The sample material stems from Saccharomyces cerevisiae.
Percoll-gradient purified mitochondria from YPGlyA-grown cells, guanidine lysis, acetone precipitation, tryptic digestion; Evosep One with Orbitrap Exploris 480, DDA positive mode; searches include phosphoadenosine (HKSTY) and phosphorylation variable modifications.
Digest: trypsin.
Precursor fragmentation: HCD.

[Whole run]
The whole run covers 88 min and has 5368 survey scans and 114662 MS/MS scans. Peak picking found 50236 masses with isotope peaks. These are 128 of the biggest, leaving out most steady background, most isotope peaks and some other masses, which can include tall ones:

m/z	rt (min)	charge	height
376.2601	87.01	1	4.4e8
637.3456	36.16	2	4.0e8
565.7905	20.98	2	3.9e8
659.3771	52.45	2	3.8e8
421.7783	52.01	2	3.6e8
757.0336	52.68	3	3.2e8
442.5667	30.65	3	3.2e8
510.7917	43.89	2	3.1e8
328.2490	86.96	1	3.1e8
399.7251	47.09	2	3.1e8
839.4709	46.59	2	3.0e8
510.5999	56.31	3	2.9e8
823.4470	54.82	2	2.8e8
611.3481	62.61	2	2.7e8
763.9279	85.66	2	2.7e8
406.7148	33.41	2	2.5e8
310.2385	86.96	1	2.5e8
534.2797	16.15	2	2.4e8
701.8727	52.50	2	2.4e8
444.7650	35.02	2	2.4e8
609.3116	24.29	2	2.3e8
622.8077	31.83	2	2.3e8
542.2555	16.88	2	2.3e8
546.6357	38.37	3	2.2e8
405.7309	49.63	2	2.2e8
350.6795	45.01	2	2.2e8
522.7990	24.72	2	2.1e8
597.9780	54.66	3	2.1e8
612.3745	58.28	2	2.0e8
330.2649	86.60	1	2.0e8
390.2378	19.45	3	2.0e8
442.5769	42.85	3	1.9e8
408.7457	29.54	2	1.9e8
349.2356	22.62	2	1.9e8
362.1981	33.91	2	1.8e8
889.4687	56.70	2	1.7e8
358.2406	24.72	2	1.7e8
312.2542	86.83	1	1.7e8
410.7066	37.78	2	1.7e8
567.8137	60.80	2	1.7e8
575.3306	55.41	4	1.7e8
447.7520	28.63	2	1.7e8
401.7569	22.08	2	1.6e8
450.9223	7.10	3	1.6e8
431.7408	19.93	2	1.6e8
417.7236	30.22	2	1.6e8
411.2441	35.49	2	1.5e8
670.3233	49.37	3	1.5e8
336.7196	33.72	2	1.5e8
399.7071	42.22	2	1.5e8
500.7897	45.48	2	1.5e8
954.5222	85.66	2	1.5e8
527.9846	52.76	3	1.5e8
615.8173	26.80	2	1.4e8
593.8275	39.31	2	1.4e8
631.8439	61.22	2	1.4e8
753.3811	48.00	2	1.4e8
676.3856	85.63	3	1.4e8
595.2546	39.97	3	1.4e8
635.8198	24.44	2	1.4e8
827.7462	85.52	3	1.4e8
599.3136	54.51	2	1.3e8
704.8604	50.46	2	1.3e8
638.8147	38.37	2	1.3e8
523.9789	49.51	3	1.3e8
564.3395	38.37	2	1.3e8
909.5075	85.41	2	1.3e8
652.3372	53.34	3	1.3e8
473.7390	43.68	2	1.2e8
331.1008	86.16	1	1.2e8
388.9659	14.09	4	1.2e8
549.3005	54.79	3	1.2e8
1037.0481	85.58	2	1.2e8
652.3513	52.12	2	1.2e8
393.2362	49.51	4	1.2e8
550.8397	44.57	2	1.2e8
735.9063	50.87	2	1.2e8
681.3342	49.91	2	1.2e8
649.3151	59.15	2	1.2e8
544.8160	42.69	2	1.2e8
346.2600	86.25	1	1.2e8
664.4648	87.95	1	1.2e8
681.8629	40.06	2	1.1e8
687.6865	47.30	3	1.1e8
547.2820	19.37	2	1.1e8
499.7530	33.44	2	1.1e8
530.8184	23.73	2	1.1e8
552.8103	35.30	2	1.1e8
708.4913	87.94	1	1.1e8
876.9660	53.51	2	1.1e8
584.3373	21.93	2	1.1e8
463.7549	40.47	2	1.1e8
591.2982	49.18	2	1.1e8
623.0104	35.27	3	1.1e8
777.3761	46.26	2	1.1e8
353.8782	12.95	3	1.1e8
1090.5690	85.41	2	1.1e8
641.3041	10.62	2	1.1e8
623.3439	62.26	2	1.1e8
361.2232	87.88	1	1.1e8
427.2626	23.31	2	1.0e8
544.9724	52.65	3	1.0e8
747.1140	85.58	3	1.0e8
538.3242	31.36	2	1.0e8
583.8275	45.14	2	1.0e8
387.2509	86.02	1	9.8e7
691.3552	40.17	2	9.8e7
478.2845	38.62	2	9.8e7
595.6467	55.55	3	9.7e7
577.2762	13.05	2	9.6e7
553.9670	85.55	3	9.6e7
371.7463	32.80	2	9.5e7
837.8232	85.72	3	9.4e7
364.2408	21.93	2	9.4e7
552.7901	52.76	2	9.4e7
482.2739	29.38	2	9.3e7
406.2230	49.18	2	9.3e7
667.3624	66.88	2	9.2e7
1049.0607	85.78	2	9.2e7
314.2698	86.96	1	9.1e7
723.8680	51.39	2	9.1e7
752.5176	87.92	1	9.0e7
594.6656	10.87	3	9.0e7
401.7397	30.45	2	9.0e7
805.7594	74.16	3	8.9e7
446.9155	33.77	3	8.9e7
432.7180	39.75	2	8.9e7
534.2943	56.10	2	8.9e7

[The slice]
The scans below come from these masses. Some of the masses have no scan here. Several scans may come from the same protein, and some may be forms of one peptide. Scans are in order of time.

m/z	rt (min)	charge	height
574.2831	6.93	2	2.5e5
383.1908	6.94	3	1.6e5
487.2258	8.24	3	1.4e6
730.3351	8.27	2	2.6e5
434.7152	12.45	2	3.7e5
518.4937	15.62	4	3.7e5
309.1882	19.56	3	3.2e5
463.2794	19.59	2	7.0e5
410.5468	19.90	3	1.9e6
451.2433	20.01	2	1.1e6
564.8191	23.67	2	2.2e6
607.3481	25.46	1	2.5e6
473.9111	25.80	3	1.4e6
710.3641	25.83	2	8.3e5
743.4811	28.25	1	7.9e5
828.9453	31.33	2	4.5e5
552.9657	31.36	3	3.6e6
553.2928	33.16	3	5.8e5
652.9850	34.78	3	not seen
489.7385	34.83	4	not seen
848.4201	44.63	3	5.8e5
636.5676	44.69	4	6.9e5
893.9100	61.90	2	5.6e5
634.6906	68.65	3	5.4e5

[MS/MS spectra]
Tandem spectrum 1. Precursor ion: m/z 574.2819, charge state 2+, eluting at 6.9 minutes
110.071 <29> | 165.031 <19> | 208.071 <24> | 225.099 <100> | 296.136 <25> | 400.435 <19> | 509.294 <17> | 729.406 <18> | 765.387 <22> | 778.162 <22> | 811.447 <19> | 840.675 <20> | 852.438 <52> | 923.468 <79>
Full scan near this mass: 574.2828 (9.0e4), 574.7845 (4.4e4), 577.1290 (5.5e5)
Peak identities:
m/z 765.387: y7
m/z 852.438: y8 +S
m/z 923.468: y9 +A
m/z 225.099: b2 +SH
m/z 296.136: b3 +A
m/z 110.071: imm H
Leading candidate: SHASAVTSMTR 0.90
Protein: DNA-directed RNA polymerase, mitochondrial (RPO41, P13433)

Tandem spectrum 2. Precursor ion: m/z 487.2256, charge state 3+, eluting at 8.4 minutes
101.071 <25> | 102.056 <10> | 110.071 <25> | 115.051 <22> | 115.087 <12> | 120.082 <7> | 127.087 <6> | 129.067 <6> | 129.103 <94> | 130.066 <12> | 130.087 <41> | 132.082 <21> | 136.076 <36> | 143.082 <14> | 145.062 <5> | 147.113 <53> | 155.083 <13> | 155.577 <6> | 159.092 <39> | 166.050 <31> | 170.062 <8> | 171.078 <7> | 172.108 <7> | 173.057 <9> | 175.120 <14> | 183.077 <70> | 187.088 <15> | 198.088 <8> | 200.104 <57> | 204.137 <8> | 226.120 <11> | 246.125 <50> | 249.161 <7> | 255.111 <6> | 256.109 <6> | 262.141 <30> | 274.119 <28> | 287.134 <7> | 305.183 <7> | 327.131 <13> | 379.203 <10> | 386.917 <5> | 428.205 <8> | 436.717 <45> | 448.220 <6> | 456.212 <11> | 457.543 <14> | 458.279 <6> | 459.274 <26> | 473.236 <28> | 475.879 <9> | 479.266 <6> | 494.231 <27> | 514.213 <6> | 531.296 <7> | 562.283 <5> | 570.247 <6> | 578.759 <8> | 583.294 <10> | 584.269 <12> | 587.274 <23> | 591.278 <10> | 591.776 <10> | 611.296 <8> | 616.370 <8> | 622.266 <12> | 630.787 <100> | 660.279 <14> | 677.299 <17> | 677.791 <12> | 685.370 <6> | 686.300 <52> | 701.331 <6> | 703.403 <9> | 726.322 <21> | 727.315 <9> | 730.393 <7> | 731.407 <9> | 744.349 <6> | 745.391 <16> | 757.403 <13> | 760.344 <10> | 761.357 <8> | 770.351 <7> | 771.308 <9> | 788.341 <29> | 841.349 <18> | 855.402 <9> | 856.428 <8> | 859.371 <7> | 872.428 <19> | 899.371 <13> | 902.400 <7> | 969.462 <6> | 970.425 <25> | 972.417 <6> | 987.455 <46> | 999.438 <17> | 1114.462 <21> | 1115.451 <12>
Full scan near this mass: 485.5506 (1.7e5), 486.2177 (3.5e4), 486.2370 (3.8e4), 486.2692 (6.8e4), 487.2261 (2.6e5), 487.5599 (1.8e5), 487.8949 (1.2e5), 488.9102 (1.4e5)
Peak identities:
m/z 147.113: y1 +K
m/z 262.141: y2 +D
m/z 473.236: y4 +PN
m/z 757.403: y6 +RQ
m/z 379.203: y6++
m/z 872.428: y7 +D
m/z 436.717: y7++
m/z 987.455: y8 +D
m/z 494.231: y8++
m/z 587.274: y9++ +W
m/z 630.787: y10++ +S
m/z 200.104: b2 +AQ
m/z 287.134: b3 +S
m/z 859.371: b7
m/z 129.103: y1-H2O
m/z 130.087: y1-NH3
m/z 456.212: y4-NH3
m/z 583.294: y5-H2O
m/z 584.269: y5-NH3
m/z 855.402: y7-NH3
m/z 428.205: y7-NH3++
m/z 970.425: y8-NH3
m/z 578.759: y9-NH3++
m/z 622.266: y10-NH3++
m/z 686.300: y11-NH3++
m/z 183.077: b2-NH3
m/z 172.108: a2
m/z 226.120: int QP
m/z 246.125: int SW-CO
m/z 256.109: int SW-H2O
m/z 274.119: int SW
m/z 327.131: int PND
m/z 101.071: imm Q
m/z 159.092: imm W
Leading candidate: AQSWDDRQPNDK 0.99
Protein: Uncharacterized protein YGL041W-A, mitochondrial (YGL041W-A, P0C5N3)

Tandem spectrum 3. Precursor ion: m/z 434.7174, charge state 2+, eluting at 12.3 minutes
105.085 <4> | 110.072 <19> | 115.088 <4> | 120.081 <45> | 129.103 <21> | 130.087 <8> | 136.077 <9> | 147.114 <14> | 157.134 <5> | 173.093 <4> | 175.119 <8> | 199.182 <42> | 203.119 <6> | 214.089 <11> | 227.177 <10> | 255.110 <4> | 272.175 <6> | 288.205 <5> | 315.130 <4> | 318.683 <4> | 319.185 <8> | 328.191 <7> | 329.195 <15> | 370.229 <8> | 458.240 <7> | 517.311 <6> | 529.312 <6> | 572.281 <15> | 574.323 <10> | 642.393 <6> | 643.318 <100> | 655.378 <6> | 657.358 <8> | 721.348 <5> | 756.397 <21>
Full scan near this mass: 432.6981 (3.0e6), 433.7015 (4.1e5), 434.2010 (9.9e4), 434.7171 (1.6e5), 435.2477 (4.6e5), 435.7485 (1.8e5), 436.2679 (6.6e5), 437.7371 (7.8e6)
Peak identities: no assignments
Leading candidate: no confident match

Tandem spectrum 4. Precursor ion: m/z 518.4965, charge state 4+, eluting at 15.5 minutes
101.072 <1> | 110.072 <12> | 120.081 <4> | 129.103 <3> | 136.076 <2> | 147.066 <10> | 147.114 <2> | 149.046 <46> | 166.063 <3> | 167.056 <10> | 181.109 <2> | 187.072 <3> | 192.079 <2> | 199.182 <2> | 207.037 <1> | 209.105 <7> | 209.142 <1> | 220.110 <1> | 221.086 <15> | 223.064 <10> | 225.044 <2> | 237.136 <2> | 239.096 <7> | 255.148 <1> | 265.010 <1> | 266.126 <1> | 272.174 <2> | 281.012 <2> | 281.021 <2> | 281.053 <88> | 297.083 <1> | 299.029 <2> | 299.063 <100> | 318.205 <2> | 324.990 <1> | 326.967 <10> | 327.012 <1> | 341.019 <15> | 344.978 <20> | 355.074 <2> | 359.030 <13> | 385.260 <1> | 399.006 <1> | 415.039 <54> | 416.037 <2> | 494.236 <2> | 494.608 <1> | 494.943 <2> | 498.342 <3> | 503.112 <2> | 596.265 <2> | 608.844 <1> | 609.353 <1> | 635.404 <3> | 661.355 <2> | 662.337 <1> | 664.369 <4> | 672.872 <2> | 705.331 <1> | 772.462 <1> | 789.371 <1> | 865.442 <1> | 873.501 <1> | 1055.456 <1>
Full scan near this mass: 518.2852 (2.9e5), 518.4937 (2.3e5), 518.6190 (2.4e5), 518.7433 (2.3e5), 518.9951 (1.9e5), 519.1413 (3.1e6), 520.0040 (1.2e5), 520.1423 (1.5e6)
Peak identities:
m/z 147.114: y1 +K
m/z 596.265: y10++
m/z 705.331: y12++ +FA
m/z 789.371: y14++ +PA
m/z 237.136: b2 +VH
m/z 494.236: b5 +GEA
m/z 662.337: b7 +PA
m/z 129.103: y1-H2O
m/z 209.142: a2
m/z 101.072: imm Q
m/z 110.072: imm H
m/z 120.081: imm F
m/z 136.076: imm Y
Leading candidate: VHGEAPAFAHGYQYHN[Deamidated]GSK 0.25 or VHGEAPAFAHGYQYHNGSK selected as M+1 0.15 or VHGEAPAFAHGYQ[Deamidated]YHNGSK 0.05
The 1 Da shift has two readings: isotope or deamidation.
Protein: DNA-directed RNA polymerase, mitochondrial (RPO41, P13433), if the peptide is right

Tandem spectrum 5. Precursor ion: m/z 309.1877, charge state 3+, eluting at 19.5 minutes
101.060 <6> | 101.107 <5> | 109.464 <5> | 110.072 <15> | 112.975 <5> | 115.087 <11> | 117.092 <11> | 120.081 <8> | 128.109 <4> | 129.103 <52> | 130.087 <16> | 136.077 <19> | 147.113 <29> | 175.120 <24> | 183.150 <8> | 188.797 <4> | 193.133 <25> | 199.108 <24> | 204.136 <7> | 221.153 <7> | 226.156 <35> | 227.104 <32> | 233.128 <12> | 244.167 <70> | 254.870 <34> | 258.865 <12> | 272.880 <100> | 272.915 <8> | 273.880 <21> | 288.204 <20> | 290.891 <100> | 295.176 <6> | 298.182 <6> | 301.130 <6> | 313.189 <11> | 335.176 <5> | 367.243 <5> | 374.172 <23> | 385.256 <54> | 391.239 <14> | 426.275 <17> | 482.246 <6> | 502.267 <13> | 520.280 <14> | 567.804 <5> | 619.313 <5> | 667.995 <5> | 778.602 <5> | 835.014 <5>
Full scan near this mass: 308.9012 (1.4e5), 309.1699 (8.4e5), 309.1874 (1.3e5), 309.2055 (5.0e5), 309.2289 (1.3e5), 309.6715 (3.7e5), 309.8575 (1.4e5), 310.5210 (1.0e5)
Peak identities:
m/z 175.120: y1 +R
m/z 288.204: y2 +L
m/z 385.256: y3 +P
m/z 193.133: y3++
m/z 226.156: b2 +KP
m/z 313.189: b3 +S
m/z 426.275: b4 +L
m/z 298.182: y5-H2O++
m/z 295.176: b3-H2O
m/z 101.107: a1
Leading candidate: KPSLDPLR 0.99
Protein: DNA-directed RNA polymerase, mitochondrial (RPO41, P13433)

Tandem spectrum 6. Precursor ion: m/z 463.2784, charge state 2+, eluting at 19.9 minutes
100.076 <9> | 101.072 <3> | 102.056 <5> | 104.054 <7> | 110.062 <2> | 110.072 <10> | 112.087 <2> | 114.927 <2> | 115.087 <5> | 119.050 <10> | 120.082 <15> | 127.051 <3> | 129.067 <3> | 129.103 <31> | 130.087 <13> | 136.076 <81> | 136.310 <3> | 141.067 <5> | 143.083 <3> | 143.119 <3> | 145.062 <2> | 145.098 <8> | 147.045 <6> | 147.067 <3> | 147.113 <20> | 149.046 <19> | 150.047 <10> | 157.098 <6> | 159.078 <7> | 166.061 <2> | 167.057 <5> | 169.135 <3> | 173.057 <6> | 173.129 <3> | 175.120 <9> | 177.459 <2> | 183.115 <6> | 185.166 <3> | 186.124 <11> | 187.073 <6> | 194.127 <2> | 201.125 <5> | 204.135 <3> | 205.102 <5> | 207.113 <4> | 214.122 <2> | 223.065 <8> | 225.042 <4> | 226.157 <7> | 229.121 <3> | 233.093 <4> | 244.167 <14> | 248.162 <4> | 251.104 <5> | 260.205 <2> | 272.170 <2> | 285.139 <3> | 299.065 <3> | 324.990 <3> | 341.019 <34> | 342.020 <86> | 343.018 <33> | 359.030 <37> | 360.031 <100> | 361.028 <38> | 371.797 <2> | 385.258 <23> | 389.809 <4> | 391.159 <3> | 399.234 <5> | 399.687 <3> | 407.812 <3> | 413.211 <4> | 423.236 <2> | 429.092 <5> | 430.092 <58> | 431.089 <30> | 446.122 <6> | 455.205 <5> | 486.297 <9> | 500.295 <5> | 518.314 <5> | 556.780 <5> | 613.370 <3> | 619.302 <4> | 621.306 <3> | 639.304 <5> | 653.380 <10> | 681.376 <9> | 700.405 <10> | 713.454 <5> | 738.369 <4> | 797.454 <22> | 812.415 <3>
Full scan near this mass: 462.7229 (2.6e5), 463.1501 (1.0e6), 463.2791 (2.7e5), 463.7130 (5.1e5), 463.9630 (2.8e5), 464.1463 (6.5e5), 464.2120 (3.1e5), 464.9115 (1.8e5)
The same neutral mass as scan 5, in a different charge state and at about the same time. The peaks in common include that scan's b2, y1 and y3.
Peak identities:
m/z 175.120: y1 +R
m/z 385.258: y3 +PL
m/z 613.370: y5 +LD
m/z 700.405: y6 +S
m/z 797.454: y7 +P
m/z 399.234: y7++
m/z 226.157: b2 +KP
m/z 112.087: imm R-NH3
Leading candidate: KPSLDPLR 0.90
Protein: DNA-directed RNA polymerase, mitochondrial (RPO41, P13433)

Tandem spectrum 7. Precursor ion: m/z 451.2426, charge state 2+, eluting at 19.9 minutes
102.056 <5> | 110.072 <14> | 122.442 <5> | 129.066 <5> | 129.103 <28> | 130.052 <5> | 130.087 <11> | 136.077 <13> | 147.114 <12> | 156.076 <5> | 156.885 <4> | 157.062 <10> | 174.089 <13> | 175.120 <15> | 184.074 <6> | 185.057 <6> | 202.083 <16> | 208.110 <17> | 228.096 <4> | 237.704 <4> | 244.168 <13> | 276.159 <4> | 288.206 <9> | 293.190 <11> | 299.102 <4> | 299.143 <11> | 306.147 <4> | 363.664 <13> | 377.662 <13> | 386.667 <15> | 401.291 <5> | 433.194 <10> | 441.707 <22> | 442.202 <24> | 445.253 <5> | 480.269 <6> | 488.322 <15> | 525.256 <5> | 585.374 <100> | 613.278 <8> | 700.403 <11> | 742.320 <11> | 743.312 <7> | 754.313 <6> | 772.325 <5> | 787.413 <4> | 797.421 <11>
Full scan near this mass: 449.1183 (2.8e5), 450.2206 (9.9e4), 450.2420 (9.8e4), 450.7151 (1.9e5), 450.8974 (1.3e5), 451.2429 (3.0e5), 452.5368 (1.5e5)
Peak identities:
m/z 175.120: y1 +R
m/z 288.206: y2 +L
m/z 401.291: y3 +I
m/z 488.322: y4 +S
m/z 585.374: y5 +P
m/z 293.190: y5++
m/z 700.403: y6 +D
m/z 202.083: b2 +NS
m/z 184.074: b2-H2O
m/z 185.057: b2-NH3
m/z 299.102: b3-H2O
m/z 174.089: a2
Leading candidate: NSDPSILR 0.99
Protein: DNA-directed RNA polymerase, mitochondrial (RPO41, P13433)

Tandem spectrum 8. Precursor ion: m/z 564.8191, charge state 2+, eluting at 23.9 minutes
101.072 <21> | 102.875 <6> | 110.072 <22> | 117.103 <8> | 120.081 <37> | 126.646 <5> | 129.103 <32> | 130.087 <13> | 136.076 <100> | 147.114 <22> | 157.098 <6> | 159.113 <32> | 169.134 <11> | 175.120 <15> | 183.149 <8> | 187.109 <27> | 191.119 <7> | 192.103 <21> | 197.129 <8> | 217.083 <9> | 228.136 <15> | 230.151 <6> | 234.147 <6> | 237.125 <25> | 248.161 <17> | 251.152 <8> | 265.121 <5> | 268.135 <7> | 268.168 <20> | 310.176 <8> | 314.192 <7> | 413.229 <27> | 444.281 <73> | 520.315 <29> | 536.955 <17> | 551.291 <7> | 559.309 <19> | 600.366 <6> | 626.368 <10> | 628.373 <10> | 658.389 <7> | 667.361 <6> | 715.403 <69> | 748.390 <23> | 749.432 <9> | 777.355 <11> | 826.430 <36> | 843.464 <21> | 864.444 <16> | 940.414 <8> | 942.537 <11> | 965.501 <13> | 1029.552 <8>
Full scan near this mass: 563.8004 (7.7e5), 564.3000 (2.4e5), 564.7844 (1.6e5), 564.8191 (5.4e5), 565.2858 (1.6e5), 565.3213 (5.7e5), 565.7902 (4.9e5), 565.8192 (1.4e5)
Peak identities:
m/z 147.114: y1 +K
m/z 248.161: y2 +T
m/z 444.281: y4 +PV
m/z 559.309: y5 +D
m/z 658.389: y6 +V
m/z 715.403: y7 +G
m/z 843.464: y8 +Q
m/z 942.537: y9 +V
m/z 1029.552: y10 +S
m/z 187.109: b2 +VS
m/z 129.103: y1-H2O
m/z 130.087: y1-NH3
m/z 230.151: y2-H2O
m/z 826.430: y8-NH3
m/z 413.229: y8-H2O++
m/z 268.168: b3-H2O
m/z 864.444: b9-NH3
m/z 965.501: b10-NH3
m/z 159.113: a2
m/z 157.098: int GV
m/z 169.134: int PV-CO
m/z 197.129: int PV
m/z 228.136: int VQ
m/z 101.072: imm Q
Leading candidate: VSVQGVDPVTK 0.99
Protein: DNA-directed RNA polymerase, mitochondrial (RPO41, P13433)

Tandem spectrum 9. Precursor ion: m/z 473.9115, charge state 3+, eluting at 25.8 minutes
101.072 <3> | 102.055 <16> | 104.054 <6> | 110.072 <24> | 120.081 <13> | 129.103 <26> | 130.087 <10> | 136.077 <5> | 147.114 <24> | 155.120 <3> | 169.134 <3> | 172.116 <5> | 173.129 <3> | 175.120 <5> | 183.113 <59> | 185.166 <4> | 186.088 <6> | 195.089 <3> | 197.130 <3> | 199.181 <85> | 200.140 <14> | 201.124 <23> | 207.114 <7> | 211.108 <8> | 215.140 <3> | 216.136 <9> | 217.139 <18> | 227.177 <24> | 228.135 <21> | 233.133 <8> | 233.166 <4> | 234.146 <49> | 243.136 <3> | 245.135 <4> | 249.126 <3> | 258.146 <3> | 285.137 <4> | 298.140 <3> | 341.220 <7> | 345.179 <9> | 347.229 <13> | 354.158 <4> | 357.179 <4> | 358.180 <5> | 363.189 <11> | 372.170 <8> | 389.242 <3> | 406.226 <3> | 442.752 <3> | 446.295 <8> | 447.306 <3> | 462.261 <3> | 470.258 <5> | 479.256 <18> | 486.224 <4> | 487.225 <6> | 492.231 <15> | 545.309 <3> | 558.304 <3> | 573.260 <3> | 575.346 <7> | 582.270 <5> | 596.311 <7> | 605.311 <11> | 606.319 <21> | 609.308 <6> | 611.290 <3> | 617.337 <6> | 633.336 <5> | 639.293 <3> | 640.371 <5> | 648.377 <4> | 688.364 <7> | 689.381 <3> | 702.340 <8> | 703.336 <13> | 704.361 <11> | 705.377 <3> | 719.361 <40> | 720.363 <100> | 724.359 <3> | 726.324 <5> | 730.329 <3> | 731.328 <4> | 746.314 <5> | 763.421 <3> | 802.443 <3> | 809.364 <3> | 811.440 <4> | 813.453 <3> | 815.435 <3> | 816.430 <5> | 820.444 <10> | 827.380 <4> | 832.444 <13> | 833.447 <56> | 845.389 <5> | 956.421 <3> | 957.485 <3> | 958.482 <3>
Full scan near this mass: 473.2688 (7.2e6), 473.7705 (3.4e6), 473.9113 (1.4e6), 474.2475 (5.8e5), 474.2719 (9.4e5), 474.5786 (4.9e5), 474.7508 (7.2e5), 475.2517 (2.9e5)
Peak identities:
m/z 147.114: y1 +K
m/z 234.146: y2 +S
m/z 347.229: y3 +L
m/z 446.295: y4 +V
m/z 575.346: y5 +E
m/z 763.421: y7 +ST
m/z 820.444: y8 +G
m/z 479.256: y9++ +H
m/z 596.311: y11++ +SF
m/z 845.389: b8
m/z 129.103: y1-H2O
m/z 130.087: y1-NH3
m/z 216.136: y2-H2O
m/z 215.140: y4-NH3++
m/z 802.443: y8-H2O
m/z 211.108: b2-H2O
m/z 298.140: b3-H2O
m/z 582.270: b5-H2O
m/z 639.293: b6-H2O
m/z 726.324: b7-H2O
m/z 827.380: b8-H2O
m/z 956.421: b9-H2O
m/z 102.055: a1
m/z 201.124: a2
m/z 354.158: int SFH-H2O
m/z 372.170: int SFH
m/z 110.072: imm H
m/z 120.081: imm F
Leading candidate: EVSFHGSTEVLSK 0.99
Protein: DNA-directed RNA polymerase, mitochondrial (RPO41, P13433)
Looks chimeric with: ILNIEESK, charge 2, m/z 473.27; its peaks: b2 227.177, b3 341.220, y3 363.189, y4 492.231, y6 719.361, y7 832.444

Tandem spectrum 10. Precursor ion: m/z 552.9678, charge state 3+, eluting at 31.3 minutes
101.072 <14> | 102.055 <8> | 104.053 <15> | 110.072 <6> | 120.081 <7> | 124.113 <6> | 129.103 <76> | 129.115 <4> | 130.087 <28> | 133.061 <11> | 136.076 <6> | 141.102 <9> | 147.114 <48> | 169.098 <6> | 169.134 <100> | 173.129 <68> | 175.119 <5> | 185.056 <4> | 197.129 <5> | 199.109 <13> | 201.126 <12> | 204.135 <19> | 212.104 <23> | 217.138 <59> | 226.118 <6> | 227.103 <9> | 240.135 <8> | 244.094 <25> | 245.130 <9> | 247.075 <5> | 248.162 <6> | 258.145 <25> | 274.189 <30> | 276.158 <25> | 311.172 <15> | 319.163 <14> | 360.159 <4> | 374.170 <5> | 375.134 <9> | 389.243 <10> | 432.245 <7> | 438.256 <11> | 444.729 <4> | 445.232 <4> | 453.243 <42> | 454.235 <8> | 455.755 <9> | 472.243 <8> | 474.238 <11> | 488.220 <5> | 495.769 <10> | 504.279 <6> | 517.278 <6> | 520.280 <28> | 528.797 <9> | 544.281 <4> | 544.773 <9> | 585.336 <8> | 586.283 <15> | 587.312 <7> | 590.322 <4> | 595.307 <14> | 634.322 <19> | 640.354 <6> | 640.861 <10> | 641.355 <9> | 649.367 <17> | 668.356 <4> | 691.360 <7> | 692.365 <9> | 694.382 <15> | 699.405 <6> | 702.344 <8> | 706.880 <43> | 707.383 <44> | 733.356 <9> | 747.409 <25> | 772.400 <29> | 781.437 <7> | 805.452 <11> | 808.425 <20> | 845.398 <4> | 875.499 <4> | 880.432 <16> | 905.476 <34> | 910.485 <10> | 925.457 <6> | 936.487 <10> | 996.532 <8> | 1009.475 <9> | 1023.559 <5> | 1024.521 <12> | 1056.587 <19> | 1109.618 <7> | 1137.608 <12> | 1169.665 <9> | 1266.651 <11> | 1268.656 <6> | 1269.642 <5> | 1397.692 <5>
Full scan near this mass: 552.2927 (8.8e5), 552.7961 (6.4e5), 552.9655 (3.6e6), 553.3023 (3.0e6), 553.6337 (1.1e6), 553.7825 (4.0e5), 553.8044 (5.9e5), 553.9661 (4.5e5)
Peak identities:
m/z 147.114: y1 +K
m/z 276.158: y2 +E
m/z 389.243: y3 +L
m/z 699.405: y6 +PNV
m/z 1056.587: y9 +NSR
m/z 528.797: y9++
m/z 1169.665: y10 +I
m/z 585.336: y10++
m/z 649.367: y11++ +Q
m/z 706.880: y12++ +D
m/z 772.400: y13++ +M
m/z 245.130: b2 +LM
m/z 360.159: b3 +D
m/z 488.220: b4 +Q
m/z 1268.656: b11
m/z 691.360: b12++ +L
m/z 129.103: y1-H2O
m/z 130.087: y1-NH3
m/z 258.145: y2-H2O
m/z 520.280: y9-NH3++
m/z 640.354: y11-H2O++
m/z 640.861: y11-NH3++
m/z 217.138: a2
m/z 311.172: int PNV
m/z 375.134: int MDQ
m/z 101.072: imm Q
m/z 102.055: imm E
m/z 104.053: imm M
m/z 129.115: imm R
m/z 707.383: y12++ isotope
Leading candidate: LMDQINSRPNVLEK 0.99
Protein: Uncharacterized protein YGL041W-A, mitochondrial (YGL041W-A, P0C5N3)

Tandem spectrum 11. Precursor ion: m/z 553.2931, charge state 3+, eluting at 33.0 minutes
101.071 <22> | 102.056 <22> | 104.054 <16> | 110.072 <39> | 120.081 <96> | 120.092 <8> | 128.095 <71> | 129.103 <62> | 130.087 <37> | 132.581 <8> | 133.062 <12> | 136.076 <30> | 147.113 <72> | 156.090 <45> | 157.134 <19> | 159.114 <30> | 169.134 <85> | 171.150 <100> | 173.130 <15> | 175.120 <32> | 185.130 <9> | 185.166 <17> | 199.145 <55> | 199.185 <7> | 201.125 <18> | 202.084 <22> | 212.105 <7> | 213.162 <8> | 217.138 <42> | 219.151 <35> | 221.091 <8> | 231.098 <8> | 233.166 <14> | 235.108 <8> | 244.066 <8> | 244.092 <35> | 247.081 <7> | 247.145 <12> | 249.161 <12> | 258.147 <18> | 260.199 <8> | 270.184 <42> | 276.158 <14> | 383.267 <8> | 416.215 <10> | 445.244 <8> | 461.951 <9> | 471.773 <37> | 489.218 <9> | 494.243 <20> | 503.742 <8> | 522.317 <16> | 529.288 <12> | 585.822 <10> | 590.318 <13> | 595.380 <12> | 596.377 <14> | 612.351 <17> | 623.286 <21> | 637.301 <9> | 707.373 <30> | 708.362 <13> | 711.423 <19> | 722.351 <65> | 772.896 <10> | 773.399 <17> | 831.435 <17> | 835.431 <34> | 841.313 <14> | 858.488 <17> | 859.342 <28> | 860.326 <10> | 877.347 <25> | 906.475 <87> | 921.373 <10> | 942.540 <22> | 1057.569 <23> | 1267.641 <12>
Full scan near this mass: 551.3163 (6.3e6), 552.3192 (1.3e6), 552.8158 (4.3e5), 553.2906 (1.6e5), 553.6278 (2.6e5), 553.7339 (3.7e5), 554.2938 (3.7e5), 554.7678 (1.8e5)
Compared with scan 10, the neutral mass is about 0.98 Da heavier. The peaks in common include that scan's y1 and y2. Shifted by that mass, divided by the ion's charge: scan 10's y9 to 1057.569, y9++ to 529.288, y12++ to 707.373, y13++ to 772.896.
Peak identities:
m/z 147.113: y1 +K
m/z 276.158: y2 +E
m/z 942.540: y8
m/z 471.773: y8++
m/z 1057.569: y9 +N[Deamidated]
m/z 529.288: y9++
m/z 707.373: y12++ +DQI
m/z 772.896: y13++ +M
m/z 129.103: y1-H2O
m/z 130.087: y1-NH3
m/z 258.147: y2-H2O
m/z 217.138: a2
m/z 101.071: imm Q
m/z 102.056: imm E
m/z 104.054: imm M
m/z 773.399: y13++ isotope
Leading candidate: LMDQIN[Deamidated]SRPNVLEK 0.99
Protein: Uncharacterized protein YGL041W-A, mitochondrial (YGL041W-A, P0C5N3)

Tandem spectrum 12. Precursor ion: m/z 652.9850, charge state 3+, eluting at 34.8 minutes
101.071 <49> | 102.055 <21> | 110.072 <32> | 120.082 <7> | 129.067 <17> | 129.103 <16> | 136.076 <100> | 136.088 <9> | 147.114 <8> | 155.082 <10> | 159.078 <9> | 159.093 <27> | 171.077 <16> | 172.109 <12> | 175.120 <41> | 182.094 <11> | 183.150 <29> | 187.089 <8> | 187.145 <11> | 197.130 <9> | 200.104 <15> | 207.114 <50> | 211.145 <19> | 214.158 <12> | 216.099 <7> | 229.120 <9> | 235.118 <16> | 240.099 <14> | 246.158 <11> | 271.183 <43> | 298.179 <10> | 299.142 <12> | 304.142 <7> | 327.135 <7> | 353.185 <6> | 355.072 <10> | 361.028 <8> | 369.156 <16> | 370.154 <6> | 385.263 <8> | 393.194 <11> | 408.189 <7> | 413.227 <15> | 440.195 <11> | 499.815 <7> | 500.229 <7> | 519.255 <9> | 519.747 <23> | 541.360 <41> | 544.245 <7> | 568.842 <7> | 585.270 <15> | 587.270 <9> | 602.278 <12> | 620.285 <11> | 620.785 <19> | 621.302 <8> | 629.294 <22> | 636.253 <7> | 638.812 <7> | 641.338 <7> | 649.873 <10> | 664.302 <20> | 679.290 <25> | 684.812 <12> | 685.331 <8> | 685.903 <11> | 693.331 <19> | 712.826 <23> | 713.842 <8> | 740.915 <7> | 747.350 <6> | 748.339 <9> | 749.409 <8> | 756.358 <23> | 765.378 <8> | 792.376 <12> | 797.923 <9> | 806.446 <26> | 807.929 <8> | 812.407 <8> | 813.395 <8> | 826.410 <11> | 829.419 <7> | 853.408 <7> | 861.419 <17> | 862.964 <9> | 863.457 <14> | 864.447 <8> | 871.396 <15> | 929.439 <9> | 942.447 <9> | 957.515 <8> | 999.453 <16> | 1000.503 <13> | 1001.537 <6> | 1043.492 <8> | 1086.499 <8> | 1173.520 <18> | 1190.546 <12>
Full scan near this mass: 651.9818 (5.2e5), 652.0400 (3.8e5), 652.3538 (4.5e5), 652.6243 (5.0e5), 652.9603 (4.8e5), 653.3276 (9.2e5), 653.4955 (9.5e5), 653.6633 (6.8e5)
Peak identities:
m/z 175.120: y1 +R
m/z 393.194: y3 +MS
m/z 679.290: y6 +GND
m/z 792.376: y7 +L
m/z 929.439: y8 +H
m/z 1043.492: y9 +N
m/z 1190.546: y10 +F
m/z 664.302: y11++ +H
m/z 712.826: y12++ +P
m/z 756.358: y13++ +S
m/z 861.419: y15++ +PL
m/z 1173.520: y10-NH3
m/z 587.270: y10-NH3++
m/z 747.350: y13-H2O++
m/z 207.114: a2
m/z 298.179: int PLS
m/z 110.072: imm H
m/z 120.082: imm F
m/z 136.076: imm Y
Leading candidate: AYPLSPHFNHLGNDMSR selected as M+1 0.99
Protein: DNA-directed RNA polymerase, mitochondrial (RPO41, P13433)

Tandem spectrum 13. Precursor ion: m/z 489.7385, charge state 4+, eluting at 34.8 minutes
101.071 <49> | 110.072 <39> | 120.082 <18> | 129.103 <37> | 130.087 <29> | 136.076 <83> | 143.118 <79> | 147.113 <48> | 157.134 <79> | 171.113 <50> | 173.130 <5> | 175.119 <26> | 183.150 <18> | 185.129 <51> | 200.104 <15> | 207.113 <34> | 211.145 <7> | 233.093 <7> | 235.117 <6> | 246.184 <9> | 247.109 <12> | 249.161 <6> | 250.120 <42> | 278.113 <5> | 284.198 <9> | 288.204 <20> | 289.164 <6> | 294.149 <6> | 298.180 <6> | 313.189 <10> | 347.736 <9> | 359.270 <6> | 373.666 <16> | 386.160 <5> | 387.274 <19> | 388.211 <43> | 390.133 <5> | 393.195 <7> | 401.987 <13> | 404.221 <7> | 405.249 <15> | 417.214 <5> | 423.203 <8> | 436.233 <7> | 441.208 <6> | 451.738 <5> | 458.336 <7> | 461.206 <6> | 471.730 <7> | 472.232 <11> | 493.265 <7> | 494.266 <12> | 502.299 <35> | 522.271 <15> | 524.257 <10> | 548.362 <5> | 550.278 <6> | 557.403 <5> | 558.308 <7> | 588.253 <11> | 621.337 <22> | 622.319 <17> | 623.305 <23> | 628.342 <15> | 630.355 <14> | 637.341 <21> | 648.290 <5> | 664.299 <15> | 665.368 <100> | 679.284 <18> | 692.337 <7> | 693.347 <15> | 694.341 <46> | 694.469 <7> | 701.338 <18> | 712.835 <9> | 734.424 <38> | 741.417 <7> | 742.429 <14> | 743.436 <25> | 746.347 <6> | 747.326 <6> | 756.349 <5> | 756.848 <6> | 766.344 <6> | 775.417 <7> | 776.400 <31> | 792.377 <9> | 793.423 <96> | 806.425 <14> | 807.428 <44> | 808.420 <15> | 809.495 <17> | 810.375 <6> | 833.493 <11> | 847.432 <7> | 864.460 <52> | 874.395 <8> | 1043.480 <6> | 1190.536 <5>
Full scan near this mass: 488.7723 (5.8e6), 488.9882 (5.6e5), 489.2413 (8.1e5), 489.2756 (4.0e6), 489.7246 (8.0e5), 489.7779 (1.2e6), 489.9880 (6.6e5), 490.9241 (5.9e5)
Peak identities:
m/z 175.119: y1 +R
m/z 393.195: y3 +MS
m/z 679.284: y6 +GND
m/z 792.377: y7 +L
m/z 1043.480: y9 +NH
m/z 1190.536: y10 +F
m/z 664.299: y11++ +H
m/z 712.835: y12++ +P
m/z 756.349: y13++ +S
m/z 747.326: y13-H2O++
m/z 207.113: a2
m/z 110.072: imm H
m/z 120.082: imm F
m/z 136.076: imm Y
m/z 756.848: y13++ isotope
Leading candidate: AYPLSPHFNHLGNDMSR 0.90
Protein: DNA-directed RNA polymerase, mitochondrial (RPO41, P13433)

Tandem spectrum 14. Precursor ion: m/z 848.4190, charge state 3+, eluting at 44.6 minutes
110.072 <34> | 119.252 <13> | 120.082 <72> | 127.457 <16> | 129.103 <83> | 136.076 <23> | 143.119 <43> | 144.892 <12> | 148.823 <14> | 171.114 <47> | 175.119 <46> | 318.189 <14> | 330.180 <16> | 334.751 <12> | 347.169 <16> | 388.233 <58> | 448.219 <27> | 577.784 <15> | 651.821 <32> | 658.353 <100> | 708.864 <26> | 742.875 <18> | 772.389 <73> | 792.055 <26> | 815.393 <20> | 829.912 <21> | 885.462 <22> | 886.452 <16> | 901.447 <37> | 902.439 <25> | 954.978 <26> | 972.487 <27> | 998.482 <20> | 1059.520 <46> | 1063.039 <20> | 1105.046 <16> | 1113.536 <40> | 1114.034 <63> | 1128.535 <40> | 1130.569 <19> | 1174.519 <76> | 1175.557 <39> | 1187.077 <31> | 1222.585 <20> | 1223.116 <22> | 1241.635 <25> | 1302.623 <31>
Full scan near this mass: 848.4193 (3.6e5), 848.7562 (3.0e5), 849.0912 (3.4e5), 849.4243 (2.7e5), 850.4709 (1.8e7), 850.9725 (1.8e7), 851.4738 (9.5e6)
Peak identities:
m/z 175.119: y1 +R
m/z 347.169: y3 +GD
m/z 448.219: y4 +T
m/z 658.353: y6 +PL
m/z 772.389: y7 +N
m/z 901.447: y8 +E
m/z 972.487: y9 +A
m/z 1059.520: y10 +S
m/z 1174.519: y11 +D
m/z 1302.623: y12 +K
m/z 651.821: y12++
m/z 829.912: y15++ +QDI
m/z 886.452: y16++ +L
m/z 954.978: y17++ +H
m/z 998.482: y18++ +S
m/z 1113.536: y20++ +TE
m/z 1187.077: y21++ +F
m/z 1222.585: y22++ +A
m/z 815.393: y22+++
m/z 171.114: b2 +VA
m/z 885.462: b8
m/z 1128.535: b10 +QD
m/z 1241.635: b11 +I
m/z 742.875: b13++ +KD
m/z 143.119: a2
m/z 110.072: imm H
m/z 120.082: imm F
m/z 1114.034: y20++ isotope
Leading candidate: VAFTESHLQDIKDSAENPLTGDR 0.99
Protein: DNA-directed RNA polymerase, mitochondrial (RPO41, P13433)

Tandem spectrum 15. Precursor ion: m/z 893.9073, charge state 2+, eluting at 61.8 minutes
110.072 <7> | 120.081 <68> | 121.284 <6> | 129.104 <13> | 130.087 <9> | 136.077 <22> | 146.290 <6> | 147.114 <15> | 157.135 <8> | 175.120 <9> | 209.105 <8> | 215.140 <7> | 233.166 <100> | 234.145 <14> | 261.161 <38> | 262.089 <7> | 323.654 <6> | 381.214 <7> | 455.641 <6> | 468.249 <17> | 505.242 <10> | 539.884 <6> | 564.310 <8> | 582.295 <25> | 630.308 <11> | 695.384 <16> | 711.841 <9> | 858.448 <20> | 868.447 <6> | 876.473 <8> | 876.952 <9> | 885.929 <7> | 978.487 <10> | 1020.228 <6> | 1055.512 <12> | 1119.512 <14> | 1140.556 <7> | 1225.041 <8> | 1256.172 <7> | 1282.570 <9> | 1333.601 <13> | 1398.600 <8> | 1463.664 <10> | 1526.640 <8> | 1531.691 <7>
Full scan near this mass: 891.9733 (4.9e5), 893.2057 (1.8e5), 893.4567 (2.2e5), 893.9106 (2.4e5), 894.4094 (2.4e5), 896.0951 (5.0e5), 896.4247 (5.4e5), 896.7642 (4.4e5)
Peak identities:
m/z 147.114: y1 +K
m/z 234.145: y2 +S
m/z 381.214: y3 +F
m/z 468.249: y4 +S
m/z 582.295: y5 +N
m/z 695.384: y6 +L
m/z 858.448: y7 +Y
m/z 1119.512: y9 +NM[Oxidation]
m/z 1282.570: y10 +Y
m/z 1526.640: y12 +ED
m/z 261.161: b2 +FI
m/z 505.242: b4 +ED
m/z 129.104: y1-H2O
m/z 130.087: y1-NH3
m/z 233.166: a2
m/z 262.089: int NM[Oxidation]
m/z 120.081: imm F
m/z 136.077: imm Y
Leading candidate: FIEDYNM[Oxidation]YLNSFSK 0.99
Protein: DNA-directed RNA polymerase, mitochondrial (RPO41, P13433)

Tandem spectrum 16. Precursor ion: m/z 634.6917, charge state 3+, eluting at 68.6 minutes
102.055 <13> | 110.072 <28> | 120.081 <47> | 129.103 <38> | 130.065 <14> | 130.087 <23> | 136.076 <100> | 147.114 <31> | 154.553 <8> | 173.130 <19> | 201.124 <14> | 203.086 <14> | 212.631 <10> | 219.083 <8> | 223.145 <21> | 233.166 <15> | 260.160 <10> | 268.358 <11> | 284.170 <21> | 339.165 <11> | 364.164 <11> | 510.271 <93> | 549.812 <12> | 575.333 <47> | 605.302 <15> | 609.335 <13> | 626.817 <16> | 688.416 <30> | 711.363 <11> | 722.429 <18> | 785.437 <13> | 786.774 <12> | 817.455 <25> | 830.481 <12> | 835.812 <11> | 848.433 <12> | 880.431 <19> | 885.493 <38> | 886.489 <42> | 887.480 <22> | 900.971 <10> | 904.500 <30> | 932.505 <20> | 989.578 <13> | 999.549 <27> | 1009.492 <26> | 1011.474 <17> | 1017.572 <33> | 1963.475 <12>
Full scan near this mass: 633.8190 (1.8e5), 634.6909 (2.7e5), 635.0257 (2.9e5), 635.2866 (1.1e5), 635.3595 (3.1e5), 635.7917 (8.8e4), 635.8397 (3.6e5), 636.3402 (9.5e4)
Peak identities:
m/z 147.114: y1 +K
m/z 284.170: y2 +H
m/z 510.271: y4 +PE
m/z 609.335: y5 +V
m/z 722.429: y6 +L
m/z 885.493: y7 +Y
m/z 575.333: b5
m/z 688.416: b6 +L
m/z 817.455: b7 +E
m/z 904.500: b8 +S
m/z 1017.572: b9 +L
m/z 129.103: y1-H2O
m/z 130.087: y1-NH3
m/z 886.489: b8-H2O
m/z 999.549: b9-H2O
m/z 989.578: a9
m/z 173.130: int SI-CO
m/z 201.124: int SI
m/z 364.164: int PEH
m/z 102.055: imm E
m/z 110.072: imm H
m/z 120.081: imm F
m/z 136.076: imm Y
Leading candidate: RAFSILESLYLVPEHK 0.99
Protein: DNA-directed RNA polymerase, mitochondrial (RPO41, P13433)

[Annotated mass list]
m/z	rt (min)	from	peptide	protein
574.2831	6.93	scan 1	SHASAVTSMTR	RPO41
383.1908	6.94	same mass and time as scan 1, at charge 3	SHASAVTSMTR	RPO41
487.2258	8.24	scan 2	AQSWDDRQPNDK	YGL041W-A
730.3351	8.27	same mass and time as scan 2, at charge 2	AQSWDDRQPNDK	YGL041W-A
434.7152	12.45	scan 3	unknown	-
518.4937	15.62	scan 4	VHGEAPAFAHGYQYHN[Deamidated]GSK (only a guess)	RPO41, if the peptide is right
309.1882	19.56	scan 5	KPSLDPLR	RPO41
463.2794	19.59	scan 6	KPSLDPLR	RPO41
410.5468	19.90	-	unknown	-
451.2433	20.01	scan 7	NSDPSILR	RPO41
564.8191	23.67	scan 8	VSVQGVDPVTK	RPO41
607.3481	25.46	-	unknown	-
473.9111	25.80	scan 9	EVSFHGSTEVLSK	RPO41
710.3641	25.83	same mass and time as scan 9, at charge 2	EVSFHGSTEVLSK	RPO41
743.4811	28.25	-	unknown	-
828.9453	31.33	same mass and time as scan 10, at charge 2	LMDQINSRPNVLEK	YGL041W-A
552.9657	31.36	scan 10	LMDQINSRPNVLEK	YGL041W-A
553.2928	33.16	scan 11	LMDQIN[Deamidated]SRPNVLEK	YGL041W-A
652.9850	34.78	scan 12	AYPLSPHFNHLGNDMSR selected as M+1	RPO41
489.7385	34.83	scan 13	AYPLSPHFNHLGNDMSR	RPO41
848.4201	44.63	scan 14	VAFTESHLQDIKDSAENPLTGDR	RPO41
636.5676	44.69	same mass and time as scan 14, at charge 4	VAFTESHLQDIKDSAENPLTGDR	RPO41
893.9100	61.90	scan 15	FIEDYNM[Oxidation]YLNSFSK	RPO41
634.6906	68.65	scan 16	RAFSILESLYLVPEHK	RPO41

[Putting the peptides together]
- Scans 1, 5, 6, 7, 8, 9, 12, 13, 14, 15 and 16: 9 peptides of DNA-directed RNA polymerase, mitochondrial (RPO41, P13433). These scans cover residues 97-107, 129-144, 147-160, 307-327, 614-624, 773-780, 830-846 and 884-906 of its 1351 residues. Scan 4 may belong here too.
- Scans 2, 10 and 11: 2 peptides of Uncharacterized protein YGL041W-A, mitochondrial (YGL041W-A, P0C5N3). These scans cover residues 43-54 and 64-77 of its 154 residues.